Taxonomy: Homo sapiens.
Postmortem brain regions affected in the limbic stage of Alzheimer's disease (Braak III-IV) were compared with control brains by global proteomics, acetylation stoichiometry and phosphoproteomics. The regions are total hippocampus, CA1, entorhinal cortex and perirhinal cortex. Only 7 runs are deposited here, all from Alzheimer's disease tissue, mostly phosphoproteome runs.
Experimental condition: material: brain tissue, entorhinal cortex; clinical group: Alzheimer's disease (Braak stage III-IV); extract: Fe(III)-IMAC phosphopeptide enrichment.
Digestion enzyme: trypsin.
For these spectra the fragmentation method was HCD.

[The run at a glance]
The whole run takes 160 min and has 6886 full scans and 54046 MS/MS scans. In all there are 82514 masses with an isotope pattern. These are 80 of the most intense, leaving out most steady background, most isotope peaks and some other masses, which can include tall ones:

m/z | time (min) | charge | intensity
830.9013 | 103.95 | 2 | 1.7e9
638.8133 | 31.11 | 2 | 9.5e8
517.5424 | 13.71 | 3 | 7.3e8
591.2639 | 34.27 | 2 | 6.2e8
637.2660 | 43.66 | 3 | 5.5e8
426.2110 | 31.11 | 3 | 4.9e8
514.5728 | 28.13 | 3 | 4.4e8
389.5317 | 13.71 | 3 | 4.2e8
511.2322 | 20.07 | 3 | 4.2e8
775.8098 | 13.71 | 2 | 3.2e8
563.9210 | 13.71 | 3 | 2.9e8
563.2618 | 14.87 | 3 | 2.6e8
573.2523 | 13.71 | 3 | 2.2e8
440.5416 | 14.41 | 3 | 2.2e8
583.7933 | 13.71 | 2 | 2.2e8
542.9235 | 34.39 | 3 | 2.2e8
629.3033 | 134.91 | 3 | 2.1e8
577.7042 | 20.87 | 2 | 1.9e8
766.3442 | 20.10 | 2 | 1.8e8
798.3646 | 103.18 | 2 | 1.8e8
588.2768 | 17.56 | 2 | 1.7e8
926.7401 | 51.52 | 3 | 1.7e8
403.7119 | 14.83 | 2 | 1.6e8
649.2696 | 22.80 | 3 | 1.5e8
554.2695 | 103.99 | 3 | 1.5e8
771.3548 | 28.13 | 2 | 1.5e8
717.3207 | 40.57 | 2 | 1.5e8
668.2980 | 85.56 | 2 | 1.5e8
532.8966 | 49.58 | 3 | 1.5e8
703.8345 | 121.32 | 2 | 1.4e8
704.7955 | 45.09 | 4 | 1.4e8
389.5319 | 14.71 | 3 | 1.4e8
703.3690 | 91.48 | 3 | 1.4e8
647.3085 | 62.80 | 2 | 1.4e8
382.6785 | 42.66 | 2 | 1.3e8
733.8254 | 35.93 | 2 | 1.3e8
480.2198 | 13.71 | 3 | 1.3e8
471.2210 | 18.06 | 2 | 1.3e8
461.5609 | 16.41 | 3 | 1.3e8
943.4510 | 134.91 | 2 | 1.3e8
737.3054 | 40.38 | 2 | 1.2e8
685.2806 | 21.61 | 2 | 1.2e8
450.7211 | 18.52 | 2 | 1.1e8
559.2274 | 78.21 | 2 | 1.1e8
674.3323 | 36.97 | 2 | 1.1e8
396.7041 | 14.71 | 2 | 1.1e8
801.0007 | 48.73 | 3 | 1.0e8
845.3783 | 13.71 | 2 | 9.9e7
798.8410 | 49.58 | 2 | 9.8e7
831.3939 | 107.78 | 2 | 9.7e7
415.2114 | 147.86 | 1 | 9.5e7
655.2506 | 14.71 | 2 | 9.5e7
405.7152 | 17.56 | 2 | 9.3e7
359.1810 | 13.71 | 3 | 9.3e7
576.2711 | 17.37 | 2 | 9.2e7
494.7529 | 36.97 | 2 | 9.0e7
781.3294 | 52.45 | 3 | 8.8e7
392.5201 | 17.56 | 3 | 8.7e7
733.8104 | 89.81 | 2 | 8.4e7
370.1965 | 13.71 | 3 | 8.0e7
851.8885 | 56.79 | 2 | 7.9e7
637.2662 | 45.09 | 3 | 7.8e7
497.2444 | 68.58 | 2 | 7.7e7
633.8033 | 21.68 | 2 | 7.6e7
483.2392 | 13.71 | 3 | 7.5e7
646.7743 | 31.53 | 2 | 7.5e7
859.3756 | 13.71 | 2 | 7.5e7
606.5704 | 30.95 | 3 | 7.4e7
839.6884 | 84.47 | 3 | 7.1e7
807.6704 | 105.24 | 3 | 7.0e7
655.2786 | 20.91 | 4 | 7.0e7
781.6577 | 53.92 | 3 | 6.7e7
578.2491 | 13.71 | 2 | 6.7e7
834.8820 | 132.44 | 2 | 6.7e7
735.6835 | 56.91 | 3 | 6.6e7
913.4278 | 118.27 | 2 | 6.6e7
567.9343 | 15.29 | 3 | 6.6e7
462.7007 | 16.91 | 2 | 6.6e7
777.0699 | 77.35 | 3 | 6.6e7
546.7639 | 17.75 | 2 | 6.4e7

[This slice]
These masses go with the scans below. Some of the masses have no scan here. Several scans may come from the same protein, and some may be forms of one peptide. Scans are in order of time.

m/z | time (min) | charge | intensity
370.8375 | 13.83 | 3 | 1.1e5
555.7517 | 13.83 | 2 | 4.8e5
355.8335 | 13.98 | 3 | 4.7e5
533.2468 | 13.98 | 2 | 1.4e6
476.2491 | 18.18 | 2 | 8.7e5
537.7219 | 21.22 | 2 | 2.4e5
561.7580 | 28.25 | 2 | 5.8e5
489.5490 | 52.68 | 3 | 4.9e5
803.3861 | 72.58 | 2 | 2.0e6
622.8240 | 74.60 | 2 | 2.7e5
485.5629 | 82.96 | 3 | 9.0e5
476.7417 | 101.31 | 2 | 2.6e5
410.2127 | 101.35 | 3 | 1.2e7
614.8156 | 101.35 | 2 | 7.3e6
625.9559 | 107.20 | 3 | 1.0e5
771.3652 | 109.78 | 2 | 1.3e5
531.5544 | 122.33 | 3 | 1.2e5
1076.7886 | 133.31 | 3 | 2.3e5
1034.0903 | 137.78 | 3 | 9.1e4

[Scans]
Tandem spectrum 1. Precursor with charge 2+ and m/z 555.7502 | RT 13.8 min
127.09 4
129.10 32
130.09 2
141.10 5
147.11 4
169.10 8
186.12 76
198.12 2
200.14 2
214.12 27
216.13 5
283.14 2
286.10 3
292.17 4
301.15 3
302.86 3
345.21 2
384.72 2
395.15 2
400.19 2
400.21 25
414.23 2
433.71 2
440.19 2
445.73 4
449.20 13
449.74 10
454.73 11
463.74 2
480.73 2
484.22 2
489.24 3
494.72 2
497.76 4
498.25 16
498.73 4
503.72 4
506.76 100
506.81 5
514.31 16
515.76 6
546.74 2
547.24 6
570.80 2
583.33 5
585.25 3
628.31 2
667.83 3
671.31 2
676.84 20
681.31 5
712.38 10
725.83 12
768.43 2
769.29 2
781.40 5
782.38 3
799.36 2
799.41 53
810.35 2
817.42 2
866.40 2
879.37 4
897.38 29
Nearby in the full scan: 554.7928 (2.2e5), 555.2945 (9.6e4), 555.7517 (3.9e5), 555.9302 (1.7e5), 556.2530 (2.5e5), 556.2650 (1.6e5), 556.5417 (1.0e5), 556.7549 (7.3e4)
Labelled peaks:
147.11  y1+
514.31  y4+
681.31  y5+
810.35  y6+
897.38  y7+
449.20  y7++
498.73  y8++
214.12  b2+
301.15  b3+
129.10  y1-H2O+
130.09  y1-NH3+
583.33  y5-H3PO4+
292.17  y5-H3PO4++
712.38  y6-H3PO4+
799.41  y7-H3PO4+
879.37  y7-H2O+
400.21  y7-H3PO4++
440.19  y7-H2O++
449.74  y8-H3PO4++
283.14  b3-H2O+
433.71  b8-H3PO4++
186.12  a2+
506.76  parent-H3PO4++
546.74  parent-H2O++
547.24  parent-NH3++
ID: NVSES[Phospho]PNRK [0.99]
From: Peptidyl-prolyl cis-trans isomerase G (PPIG, Q13427)

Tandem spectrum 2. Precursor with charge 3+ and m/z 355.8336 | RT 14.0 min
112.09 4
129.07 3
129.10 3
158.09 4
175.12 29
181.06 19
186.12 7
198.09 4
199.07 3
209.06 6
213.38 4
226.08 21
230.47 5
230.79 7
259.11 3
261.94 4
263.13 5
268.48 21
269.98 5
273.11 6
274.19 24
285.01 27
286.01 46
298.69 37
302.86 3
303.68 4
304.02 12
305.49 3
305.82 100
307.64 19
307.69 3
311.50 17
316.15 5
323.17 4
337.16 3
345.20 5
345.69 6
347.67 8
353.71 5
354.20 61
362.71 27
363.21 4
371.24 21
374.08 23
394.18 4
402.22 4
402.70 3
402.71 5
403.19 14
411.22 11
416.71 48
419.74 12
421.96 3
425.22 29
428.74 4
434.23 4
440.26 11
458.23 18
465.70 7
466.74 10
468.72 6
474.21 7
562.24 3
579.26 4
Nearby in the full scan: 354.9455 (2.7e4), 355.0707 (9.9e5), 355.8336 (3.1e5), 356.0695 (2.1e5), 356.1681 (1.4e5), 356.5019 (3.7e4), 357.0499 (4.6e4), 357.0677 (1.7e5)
Labelled peaks:
175.12  y1+
274.19  y2+
371.24  y3+
186.12  y3++
347.67  y5++
468.72  y7++
158.09  y1-NH3+
440.26  y4-H3PO4+
298.69  y5-H3PO4++
362.71  y6-H3PO4++
402.70  y6-H2O++
403.19  y6-NH3++
419.74  y7-H3PO4++
226.08  b2-H2O+
112.09  imm. R-NH3
ID: ENQRS[Phospho]PVR [0.99]
From: Peptidyl-prolyl cis-trans isomerase G (PPIG, Q13427)

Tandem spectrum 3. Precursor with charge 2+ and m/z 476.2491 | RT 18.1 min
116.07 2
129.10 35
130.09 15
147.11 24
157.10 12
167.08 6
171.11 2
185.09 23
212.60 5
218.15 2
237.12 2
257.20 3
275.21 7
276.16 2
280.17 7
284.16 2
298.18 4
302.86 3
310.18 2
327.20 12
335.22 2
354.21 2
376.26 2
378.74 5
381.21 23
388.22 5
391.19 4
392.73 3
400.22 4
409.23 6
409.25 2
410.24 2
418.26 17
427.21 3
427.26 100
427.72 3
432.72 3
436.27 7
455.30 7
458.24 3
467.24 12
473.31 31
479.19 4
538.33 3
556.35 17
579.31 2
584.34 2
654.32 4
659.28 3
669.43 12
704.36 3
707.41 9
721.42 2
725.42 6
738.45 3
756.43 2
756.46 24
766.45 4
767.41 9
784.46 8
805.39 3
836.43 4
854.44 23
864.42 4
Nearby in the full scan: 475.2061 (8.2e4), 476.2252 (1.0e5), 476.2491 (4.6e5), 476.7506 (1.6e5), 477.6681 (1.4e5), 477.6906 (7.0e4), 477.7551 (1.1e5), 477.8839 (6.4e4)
Labelled peaks:
147.11  y1+
275.21  y2+
376.26  y3+
473.31  y4+
654.32  y5+
767.41  y6+
854.44  y7+
427.72  y7++
185.09  b2+
298.18  b3+
479.19  b4+
805.39  b7+
129.10  y1-H2O+
130.09  y1-NH3+
257.20  y2-H2O+
455.30  y4-H2O+
556.35  y5-H3PO4+
669.43  y6-H3PO4+
335.22  y6-H3PO4++
756.46  y7-H3PO4+
836.43  y7-H2O+
378.74  y7-H3PO4++
167.08  b2-H2O+
280.17  b3-H2O+
381.21  b4-H3PO4+
579.31  b6-H3PO4+
659.28  b6-H2O+
707.41  b7-H3PO4+
354.21  b7-H3PO4++
157.10  a2+
427.26  parent-H3PO4++
467.24  parent-H2O++
327.20  int PTK
ID: PSIT[Phospho]PTKK [0.99]
From: Phospholipid transfer protein C2CD2L (C2CD2L, O14523)

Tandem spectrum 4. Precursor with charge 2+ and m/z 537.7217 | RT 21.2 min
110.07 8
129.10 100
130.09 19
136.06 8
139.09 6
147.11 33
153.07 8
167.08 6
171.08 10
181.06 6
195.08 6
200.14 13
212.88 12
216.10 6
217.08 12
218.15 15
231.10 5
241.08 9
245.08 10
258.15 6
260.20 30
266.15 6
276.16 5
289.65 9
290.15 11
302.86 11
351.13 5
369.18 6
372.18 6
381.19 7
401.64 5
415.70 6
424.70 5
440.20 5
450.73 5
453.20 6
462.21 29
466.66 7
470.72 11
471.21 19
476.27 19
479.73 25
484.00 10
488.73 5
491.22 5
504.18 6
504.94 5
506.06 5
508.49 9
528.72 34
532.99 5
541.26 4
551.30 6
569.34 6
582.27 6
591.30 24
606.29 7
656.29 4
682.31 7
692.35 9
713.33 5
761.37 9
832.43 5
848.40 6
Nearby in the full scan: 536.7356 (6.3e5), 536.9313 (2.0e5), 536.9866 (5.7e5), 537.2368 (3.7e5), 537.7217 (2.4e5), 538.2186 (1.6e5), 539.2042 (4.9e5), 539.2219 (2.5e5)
Labelled peaks:
147.11  y1+
260.20  y2+
476.27  y4+
591.30  y5+
692.35  y6+
216.10  b2+
129.10  y1-H2O+
130.09  y1-NH3+
761.37  y7-H3PO4+
381.19  y7-H3PO4++
848.40  y8-H3PO4+
424.70  y8-H3PO4++
488.73  parent-H3PO4++
528.72  parent-H2O++
ID: QSS[Phospho]TDSELK [0.95]
From: R3H domain-containing protein 2 (R3HDM2, Q9Y2K5)

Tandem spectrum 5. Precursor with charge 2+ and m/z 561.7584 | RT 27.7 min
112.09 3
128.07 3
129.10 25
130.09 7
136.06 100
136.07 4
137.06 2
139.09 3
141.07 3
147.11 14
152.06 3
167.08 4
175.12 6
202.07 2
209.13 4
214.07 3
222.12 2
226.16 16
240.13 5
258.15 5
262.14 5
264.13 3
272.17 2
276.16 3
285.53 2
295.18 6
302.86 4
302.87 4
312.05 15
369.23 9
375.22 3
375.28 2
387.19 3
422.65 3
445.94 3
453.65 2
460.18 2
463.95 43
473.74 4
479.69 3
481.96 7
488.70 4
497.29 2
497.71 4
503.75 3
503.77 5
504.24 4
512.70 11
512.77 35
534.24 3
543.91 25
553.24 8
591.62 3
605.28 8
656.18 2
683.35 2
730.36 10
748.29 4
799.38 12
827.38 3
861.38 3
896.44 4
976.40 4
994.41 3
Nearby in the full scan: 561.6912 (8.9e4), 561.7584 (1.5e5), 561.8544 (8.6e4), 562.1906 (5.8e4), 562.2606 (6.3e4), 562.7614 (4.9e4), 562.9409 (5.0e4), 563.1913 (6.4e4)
Labelled peaks:
147.11  y1+
262.14  y2+
375.22  y3+
730.36  y6+
994.41  y8+
497.71  y8++
226.16  b2+
748.29  b6+
861.38  b7+
976.40  b8+
129.10  y1-H2O+
130.09  y1-NH3+
799.38  y7-H3PO4+
896.44  y8-H3PO4+
209.13  b2-NH3+
295.18  b3-H3PO4+
512.77  parent-H3PO4++
553.24  parent-NH3++
ID: KPS[Phospho]PEELDK [0.99]
From: Ubiquitin-associated domain-containing protein 1 (UBAC1, Q9BSL1)

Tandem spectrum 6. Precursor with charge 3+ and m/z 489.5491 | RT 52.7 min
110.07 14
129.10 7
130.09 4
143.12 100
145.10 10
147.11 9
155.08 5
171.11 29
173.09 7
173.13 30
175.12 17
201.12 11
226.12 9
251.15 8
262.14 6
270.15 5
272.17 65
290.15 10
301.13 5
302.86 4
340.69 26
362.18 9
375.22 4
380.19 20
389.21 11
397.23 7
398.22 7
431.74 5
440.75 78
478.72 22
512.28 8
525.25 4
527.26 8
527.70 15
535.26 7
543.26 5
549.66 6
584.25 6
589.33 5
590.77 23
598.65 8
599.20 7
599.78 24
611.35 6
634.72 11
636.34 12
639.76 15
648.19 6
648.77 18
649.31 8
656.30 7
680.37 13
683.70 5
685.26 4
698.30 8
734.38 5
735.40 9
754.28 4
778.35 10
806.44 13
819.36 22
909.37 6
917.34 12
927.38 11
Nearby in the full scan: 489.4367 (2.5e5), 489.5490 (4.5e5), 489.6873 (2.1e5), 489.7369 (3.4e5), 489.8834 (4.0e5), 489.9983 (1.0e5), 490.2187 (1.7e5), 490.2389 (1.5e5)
Labelled peaks:
175.12  y1+
272.17  y2+
754.28  y6+
917.34  y7+
527.70  y8++
584.25  y9++
648.77  y10++
698.30  y11++
171.11  b2+
398.22  y4-H3PO4+
527.26  y5-H3PO4+
656.30  y6-H3PO4+
819.36  y7-H3PO4+
478.72  y8-H3PO4++
535.26  y9-H3PO4++
599.78  y10-H3PO4++
639.76  y10-H2O++
649.31  y11-H3PO4++
143.12  a2+
251.15  int LH
301.13  int HY
362.18  int ELH-H2O
380.19  int ELH
543.26  int ELHY
110.07  imm. H
ID: AVELHYEEGS[Phospho]PR [0.99]
From: Phospholipid transfer protein C2CD2L (C2CD2L, O14523)

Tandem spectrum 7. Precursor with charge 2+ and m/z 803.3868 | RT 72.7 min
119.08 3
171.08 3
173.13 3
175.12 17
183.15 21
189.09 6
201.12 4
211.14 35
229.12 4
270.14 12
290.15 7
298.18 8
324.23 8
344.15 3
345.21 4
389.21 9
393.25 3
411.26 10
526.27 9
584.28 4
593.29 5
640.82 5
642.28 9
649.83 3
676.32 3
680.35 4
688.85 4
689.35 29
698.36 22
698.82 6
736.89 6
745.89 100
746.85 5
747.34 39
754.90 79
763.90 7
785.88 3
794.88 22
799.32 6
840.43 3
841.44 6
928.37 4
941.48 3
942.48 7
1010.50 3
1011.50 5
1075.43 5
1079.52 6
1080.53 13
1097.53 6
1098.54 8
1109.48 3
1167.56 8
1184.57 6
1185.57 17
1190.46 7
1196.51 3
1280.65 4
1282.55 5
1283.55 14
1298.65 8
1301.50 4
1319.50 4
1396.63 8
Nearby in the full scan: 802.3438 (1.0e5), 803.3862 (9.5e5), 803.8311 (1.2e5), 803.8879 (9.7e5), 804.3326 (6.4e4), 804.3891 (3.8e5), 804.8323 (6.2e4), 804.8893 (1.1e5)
Labelled peaks:
175.12  y1+
290.15  y2+
389.21  y3+
526.27  y4+
840.43  y7+
941.48  y8+
1282.55  y11+
746.85  y13++
211.14  b2+
324.23  b3+
411.26  b4+
1010.50  y9-H3PO4+
1097.53  y10-H3PO4+
1184.57  y11-H3PO4+
393.25  b4-H2O+
183.15  a2+
298.18  int PIS
ID: LPISSS[Phospho]TSNLHVDR [0.70] / LPISS[Phospho]STSNLHVDR [0.25]
The site of the modification is ambiguous.
From: Tetratricopeptide repeat protein 7B (TTC7B, Q86TV6)

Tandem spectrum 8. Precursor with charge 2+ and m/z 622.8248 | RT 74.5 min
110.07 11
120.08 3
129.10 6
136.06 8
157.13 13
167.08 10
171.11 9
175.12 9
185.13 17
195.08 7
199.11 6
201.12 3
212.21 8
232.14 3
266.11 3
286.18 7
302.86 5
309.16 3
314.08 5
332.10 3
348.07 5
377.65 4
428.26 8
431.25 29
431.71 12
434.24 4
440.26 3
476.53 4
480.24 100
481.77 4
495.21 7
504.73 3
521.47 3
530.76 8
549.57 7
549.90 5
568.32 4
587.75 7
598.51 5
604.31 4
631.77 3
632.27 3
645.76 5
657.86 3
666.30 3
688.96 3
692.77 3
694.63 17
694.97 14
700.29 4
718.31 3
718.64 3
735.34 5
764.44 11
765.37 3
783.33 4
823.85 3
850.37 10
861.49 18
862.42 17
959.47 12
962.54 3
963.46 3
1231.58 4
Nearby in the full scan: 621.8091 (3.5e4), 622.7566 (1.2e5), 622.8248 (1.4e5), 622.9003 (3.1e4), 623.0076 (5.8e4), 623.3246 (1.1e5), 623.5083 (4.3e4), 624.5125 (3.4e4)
Labelled peaks:
175.12  y1+
232.14  y2+
428.26  y4+
666.30  y6+
765.37  y7+
862.42  y8+
431.71  y8++
959.47  y9+
480.24  y9++
530.76  y10++
185.13  b2+
286.18  b3+
568.32  y6-H3PO4+
764.44  y8-H3PO4+
861.49  y9-H3PO4+
431.25  y9-H3PO4++
962.54  y10-H3PO4+
481.77  y10-H3PO4++
157.13  a2+
171.11  int VA
199.11  int TP
ID: AITPPVAS[Phospho]PVGR [0.99]
From: Trafficking protein particle complex subunit 14 (TRAPPC14, Q8WVR3)

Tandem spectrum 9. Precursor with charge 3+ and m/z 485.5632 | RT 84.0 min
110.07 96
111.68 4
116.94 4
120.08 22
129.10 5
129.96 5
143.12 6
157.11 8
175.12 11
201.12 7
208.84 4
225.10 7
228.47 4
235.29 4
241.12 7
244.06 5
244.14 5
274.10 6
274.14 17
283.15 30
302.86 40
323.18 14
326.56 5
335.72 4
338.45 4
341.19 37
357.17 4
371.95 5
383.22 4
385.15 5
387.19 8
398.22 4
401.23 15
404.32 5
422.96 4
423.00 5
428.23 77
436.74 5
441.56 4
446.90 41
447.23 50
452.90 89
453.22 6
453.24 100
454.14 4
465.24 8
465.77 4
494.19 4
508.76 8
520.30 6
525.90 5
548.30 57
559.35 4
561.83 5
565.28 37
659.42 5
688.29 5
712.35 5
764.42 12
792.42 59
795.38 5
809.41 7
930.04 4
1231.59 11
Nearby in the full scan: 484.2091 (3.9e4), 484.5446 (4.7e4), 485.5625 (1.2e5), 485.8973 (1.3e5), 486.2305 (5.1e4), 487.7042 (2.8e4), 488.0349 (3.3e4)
Labelled peaks:
175.12  y1+
401.23  b3+
548.30  b4+
323.18  b5++
792.42  b6+
465.24  b7++
508.76  b8++
157.11  y1-H2O+
244.14  y2-H3PO4+
341.19  y3-H3PO4+
428.23  y4-H3PO4+
565.28  y5-H3PO4+
283.15  y5-H3PO4++
712.35  y6-H3PO4+
809.41  y7-H3PO4+
383.22  b3-H2O+
520.30  a4+
764.42  a6+
452.90  parent-H3PO4+++
225.10  int HS
110.07  imm. H
120.08  imm. F
453.24  parent-H3PO4+++ isotope
ID: RPFFPFHSPS[Phospho]R [0.95]
From: Alpha-crystallin B chain (CRYAB, P02511)

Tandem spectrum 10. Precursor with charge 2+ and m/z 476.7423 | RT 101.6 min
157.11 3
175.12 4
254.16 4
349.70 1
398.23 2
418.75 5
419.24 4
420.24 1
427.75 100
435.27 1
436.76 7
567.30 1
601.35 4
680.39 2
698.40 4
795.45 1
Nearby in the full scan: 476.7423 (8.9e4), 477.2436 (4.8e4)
Labelled peaks:
175.12  y1+
435.27  y3+
254.16  b2+
157.11  y1-H2O+
601.35  y5-H3PO4+
698.40  y6-H3PO4+
349.70  y6-H3PO4++
420.24  b4-H3PO4+
567.30  b5-H3PO4+
680.39  b6-H3PO4+
427.75  parent-H3PO4++
ID: RPPS[Phospho]FLR [0.99]
From: Alpha-crystallin B chain (CRYAB, P02511)

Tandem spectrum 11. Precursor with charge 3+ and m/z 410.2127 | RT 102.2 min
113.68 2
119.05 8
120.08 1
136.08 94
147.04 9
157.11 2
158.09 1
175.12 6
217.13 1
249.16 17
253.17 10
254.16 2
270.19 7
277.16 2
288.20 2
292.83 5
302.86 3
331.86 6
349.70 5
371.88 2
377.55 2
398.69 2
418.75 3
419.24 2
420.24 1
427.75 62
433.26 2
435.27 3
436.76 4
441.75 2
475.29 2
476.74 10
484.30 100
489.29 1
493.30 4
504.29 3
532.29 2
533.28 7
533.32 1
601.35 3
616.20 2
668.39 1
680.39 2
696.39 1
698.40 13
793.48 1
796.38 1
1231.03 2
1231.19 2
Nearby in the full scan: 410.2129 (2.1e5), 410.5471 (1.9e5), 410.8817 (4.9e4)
Labelled peaks:
175.12  y1+
288.20  y2+
435.27  y3+
796.38  y6+
398.69  y6++
476.74  y7++
533.28  y8++
277.16  b2+
433.26  b3+
217.13  b3++
157.11  y1-H2O+
158.09  y1-NH3+
270.19  y2-H2O+
504.29  y4-H3PO4+
601.35  y5-H3PO4+
698.40  y6-H3PO4+
349.70  y6-H3PO4++
427.75  y7-H3PO4++
484.30  y8-H3PO4++
696.39  b6-H3PO4+
249.16  a2+
377.55  parent-H3PO4+++
254.16  int RP
120.08  imm. F
136.08  imm. Y
ID: YLRPPS[Phospho]FLR [0.99]
From: Alpha-crystallin B chain (CRYAB, P02511)

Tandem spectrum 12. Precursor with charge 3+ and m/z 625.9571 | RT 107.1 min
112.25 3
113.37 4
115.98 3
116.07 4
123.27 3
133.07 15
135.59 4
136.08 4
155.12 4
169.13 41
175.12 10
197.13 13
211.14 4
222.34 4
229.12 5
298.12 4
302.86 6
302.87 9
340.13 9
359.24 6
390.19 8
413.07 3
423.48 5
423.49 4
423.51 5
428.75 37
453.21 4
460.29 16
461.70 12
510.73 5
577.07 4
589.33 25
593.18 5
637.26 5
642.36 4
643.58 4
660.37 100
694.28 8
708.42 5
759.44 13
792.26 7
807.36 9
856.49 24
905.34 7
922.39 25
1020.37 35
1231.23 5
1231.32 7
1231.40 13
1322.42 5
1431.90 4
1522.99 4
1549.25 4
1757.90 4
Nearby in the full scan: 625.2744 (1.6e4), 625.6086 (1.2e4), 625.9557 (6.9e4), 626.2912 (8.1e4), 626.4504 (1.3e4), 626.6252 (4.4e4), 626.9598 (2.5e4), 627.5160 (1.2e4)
Labelled peaks:
175.12  y1+
359.24  y3+
460.29  y4+
589.33  y5+
660.37  y6+
759.44  y7+
856.49  y8+
428.75  y8++
340.13  b3+
453.21  b4+
792.26  b7+
905.34  b8+
1020.37  b9+
642.36  y6-H2O+
637.26  b6-H3PO4+
694.28  b7-H3PO4+
807.36  b8-H3PO4+
922.39  b9-H3PO4+
461.70  b9-H3PO4++
169.13  int PV-CO
197.13  int PV
229.12  int LD
ID: DSHLS[Phospho]N[Deamidated]GLDPVAETAIR [0.90]
From: Phospholipid transfer protein C2CD2L (C2CD2L, O14523)

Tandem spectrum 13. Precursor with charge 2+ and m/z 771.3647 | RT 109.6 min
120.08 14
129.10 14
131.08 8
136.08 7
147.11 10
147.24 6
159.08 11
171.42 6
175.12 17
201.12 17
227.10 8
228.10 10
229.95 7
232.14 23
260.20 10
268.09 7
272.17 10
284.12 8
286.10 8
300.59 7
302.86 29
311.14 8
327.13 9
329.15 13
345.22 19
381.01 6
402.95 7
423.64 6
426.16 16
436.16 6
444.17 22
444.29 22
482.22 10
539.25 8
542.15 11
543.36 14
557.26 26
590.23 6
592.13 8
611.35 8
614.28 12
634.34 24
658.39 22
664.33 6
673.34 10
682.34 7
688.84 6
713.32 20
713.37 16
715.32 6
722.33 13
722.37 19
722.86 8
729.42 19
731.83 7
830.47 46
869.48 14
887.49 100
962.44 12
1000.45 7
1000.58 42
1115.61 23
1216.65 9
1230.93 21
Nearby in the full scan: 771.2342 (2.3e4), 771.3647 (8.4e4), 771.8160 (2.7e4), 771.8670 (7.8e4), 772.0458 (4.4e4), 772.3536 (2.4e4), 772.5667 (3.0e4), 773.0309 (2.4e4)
Labelled peaks:
175.12  y1+
232.14  y2+
345.22  y3+
444.29  y4+
543.36  y5+
658.39  y6+
729.42  y7+
830.47  y8+
887.49  y9+
1000.58  y10+
1115.61  y11+
1216.65  y12+
159.08  b2+
542.15  b5+
869.48  y9-H2O+
228.10  b3-H3PO4+
329.15  b4-H3PO4+
444.17  b5-H3PO4+
557.26  b6-H3PO4+
614.28  b7-H3PO4+
715.32  b8-H3PO4+
1000.45  b11-H3PO4+
131.08  a2+
722.37  parent-H3PO4++
ID: SAS[Phospho]TDLGTADVVLGR [0.90] / S[Phospho]ASTDLGTADVVLGR [0.05]
The site of the modification is ambiguous.
From: R3H domain-containing protein 2 (R3HDM2, Q9Y2K5)

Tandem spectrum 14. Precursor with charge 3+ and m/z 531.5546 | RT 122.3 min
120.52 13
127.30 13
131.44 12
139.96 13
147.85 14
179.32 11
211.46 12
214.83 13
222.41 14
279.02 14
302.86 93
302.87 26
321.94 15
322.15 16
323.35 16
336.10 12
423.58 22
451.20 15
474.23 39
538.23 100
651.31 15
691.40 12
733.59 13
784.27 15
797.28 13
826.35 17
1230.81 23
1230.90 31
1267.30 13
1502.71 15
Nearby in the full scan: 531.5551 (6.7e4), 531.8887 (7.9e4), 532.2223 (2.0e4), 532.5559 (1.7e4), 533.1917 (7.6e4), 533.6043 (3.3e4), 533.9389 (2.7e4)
Labelled peaks:
322.15  y2+
451.20  y3+
538.23  y4+
651.31  y5+
336.10  b3+
784.27  b6+
474.23  y4-CH4SO+
ID: APS[Phospho]WFDTGLSEM[Oxidation]R [0.85] / APSWFDT[Phospho]GLSEM[Oxidation]R [0.15]
The site of the modification is ambiguous.
From: Alpha-crystallin B chain (CRYAB, P02511)

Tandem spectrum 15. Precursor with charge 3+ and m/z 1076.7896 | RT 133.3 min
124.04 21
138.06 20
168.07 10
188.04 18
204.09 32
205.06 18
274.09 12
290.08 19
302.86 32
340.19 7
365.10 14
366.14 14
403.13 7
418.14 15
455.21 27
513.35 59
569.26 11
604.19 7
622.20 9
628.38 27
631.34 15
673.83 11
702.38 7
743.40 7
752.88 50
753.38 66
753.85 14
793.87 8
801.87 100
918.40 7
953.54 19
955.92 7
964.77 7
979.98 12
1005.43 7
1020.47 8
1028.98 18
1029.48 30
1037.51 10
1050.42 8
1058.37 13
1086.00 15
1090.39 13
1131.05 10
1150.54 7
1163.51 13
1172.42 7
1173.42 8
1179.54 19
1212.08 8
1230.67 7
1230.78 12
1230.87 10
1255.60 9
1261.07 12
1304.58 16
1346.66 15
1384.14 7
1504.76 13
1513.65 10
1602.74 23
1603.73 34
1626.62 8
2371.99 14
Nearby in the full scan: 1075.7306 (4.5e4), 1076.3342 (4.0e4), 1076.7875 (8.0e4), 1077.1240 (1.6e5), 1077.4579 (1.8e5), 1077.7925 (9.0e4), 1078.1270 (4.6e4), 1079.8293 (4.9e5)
Labelled peaks:
513.35  y4+
628.38  y5+
743.40  y6+
953.54  y8+
1602.74  y13+
801.87  y13++
1028.98  y17++
1086.00  y18++
205.06  b2+
365.10  b3+
622.20  b5+
1058.37  b8+
1172.42  b9+
1626.62  b13+
1504.76  y13-H3PO4+
752.88  y13-H3PO4++
979.98  y17-H3PO4++
1020.47  y17-NH3++
604.19  b5-H2O+
340.19  int PLE
418.14  int C[Carbamidomethyl]EQ
455.21  int PLED
753.38  y13-H3PO4++ isotope
1029.48  y17++ isotope
1173.42  b9+ isotope
1603.73  y13+ isotope
ID: GM[Oxidation]C[Carbamidomethyl]EQSYWNPLEDPPC[Carbamidomethyl]QS[Phospho]PLDDPLRK [0.90]
From: Tetratricopeptide repeat protein 7B (TTC7B, Q86TV6)

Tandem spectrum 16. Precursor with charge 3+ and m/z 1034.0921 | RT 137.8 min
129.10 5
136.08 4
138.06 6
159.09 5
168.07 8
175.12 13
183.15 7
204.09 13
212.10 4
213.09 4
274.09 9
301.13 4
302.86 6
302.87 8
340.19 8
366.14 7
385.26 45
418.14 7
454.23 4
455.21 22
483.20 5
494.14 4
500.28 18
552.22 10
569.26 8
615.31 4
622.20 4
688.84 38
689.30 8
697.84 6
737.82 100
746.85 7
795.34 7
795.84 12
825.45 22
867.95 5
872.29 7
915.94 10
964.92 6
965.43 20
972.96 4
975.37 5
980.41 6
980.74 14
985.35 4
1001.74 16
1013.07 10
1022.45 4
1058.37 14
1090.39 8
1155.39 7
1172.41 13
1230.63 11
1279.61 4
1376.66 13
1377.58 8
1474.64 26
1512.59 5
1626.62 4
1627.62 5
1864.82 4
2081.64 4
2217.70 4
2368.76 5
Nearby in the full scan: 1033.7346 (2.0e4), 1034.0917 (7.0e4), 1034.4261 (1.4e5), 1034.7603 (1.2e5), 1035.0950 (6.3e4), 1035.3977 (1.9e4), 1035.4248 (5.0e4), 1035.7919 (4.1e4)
Against scan 15, this peptide measures about 128.09 Da lighter. Recurring here: scan 15's b5+, b8+, b9+ and b13+. Shifted by that mass: scan 15's y4+ to 385.26 (y3+ here), y5+ to 500.28 (y4+ here), y6+ to 615.31 (y5+ here), y8+ to 825.45 (y7+ here), y13+ to 1474.64 (y12+ here).
Labelled peaks:
175.12  y1+
385.26  y3+
500.28  y4+
615.31  y5+
825.45  y7+
1377.58  y11+
689.30  y11++
1474.64  y12+
737.82  y12++
795.34  y13++
964.92  y16++
494.14  b4+
622.20  b5+
872.29  b7+
1058.37  b8+
1172.41  b9+
1626.62  b13+
1279.61  y11-H3PO4+
1376.66  y12-H3PO4+
688.84  y12-H3PO4++
915.94  y16-H3PO4++
972.96  y17-H3PO4++
1155.39  b9-NH3+
212.10  int NP
213.09  int DP
301.13  int WN
340.19  int PLE
418.14  int C[Carbamidomethyl]EQ
454.23  int NPLE
455.21  int PLED
483.20  int PPC[Carbamidomethyl]Q
136.08  imm. Y
159.09  imm. W
795.84  y13++ isotope
1627.62  b13+ isotope
ID: GM[Oxidation]C[Carbamidomethyl]EQSYWNPLEDPPC[Carbamidomethyl]QS[Phospho]PLDDPLR [0.99]
From: Tetratricopeptide repeat protein 7B (TTC7B, Q86TV6)

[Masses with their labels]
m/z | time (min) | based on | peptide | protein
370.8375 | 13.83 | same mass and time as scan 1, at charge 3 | NVSES[Phospho]PNRK | PPIG
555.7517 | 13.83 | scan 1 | NVSES[Phospho]PNRK | PPIG
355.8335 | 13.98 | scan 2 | ENQRS[Phospho]PVR | PPIG
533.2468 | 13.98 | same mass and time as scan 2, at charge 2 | ENQRS[Phospho]PVR | PPIG
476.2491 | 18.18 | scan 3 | PSIT[Phospho]PTKK | C2CD2L
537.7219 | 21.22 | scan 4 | QSS[Phospho]TDSELK | R3HDM2
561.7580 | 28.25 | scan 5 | KPS[Phospho]PEELDK | UBAC1
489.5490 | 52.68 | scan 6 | AVELHYEEGS[Phospho]PR | C2CD2L
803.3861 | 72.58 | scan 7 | LPISSS[Phospho]TSNLHVDR (site uncertain) | TTC7B
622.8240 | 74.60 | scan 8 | AITPPVAS[Phospho]PVGR | TRAPPC14
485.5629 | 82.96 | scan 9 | RPFFPFHSPS[Phospho]R | CRYAB
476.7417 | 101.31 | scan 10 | RPPS[Phospho]FLR | CRYAB
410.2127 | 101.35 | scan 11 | YLRPPS[Phospho]FLR | CRYAB
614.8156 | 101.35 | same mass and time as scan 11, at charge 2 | YLRPPS[Phospho]FLR | CRYAB
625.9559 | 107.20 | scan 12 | DSHLS[Phospho]N[Deamidated]GLDPVAETAIR | C2CD2L
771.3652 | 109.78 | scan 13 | SAS[Phospho]TDLGTADVVLGR (site uncertain) | R3HDM2
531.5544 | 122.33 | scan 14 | APS[Phospho]WFDTGLSEM[Oxidation]R (site uncertain) | CRYAB
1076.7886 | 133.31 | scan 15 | GM[Oxidation]C[Carbamidomethyl]EQSYWNPLEDPPC[Carbamidomethyl]QS[Phospho]PLDDPLRK | TTC7B
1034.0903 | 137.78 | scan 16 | GM[Oxidation]C[Carbamidomethyl]EQSYWNPLEDPPC[Carbamidomethyl]QS[Phospho]PLDDPLR | TTC7B

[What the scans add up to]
- Scans 1 and 2: 2 peptides of Peptidyl-prolyl cis-trans isomerase G (PPIG, Q13427). These scans cover residues 393-400 and 411-419 of its 754 residues.
- Scans 3, 6 and 12: 3 peptides of Phospholipid transfer protein C2CD2L (C2CD2L, O14523). These scans cover residues 402-413, 425-432 and 498-514 of its 706 residues.
- Scans 4 and 13: 2 peptides of R3H domain-containing protein 2 (R3HDM2, Q9Y2K5). These scans cover residues 313-321 and 853-867 of its 976 residues.
- Scans 7, 15 and 16: 3 peptides of Tetratricopeptide repeat protein 7B (TTC7B, Q86TV6). These scans cover residues 155-168 and 272-297 of its 843 residues.
- Scans 9, 10, 11 and 14: 4 peptides of Alpha-crystallin B chain (CRYAB, P02511). These scans cover residues 12-22 and 48-69 of its 175 residues.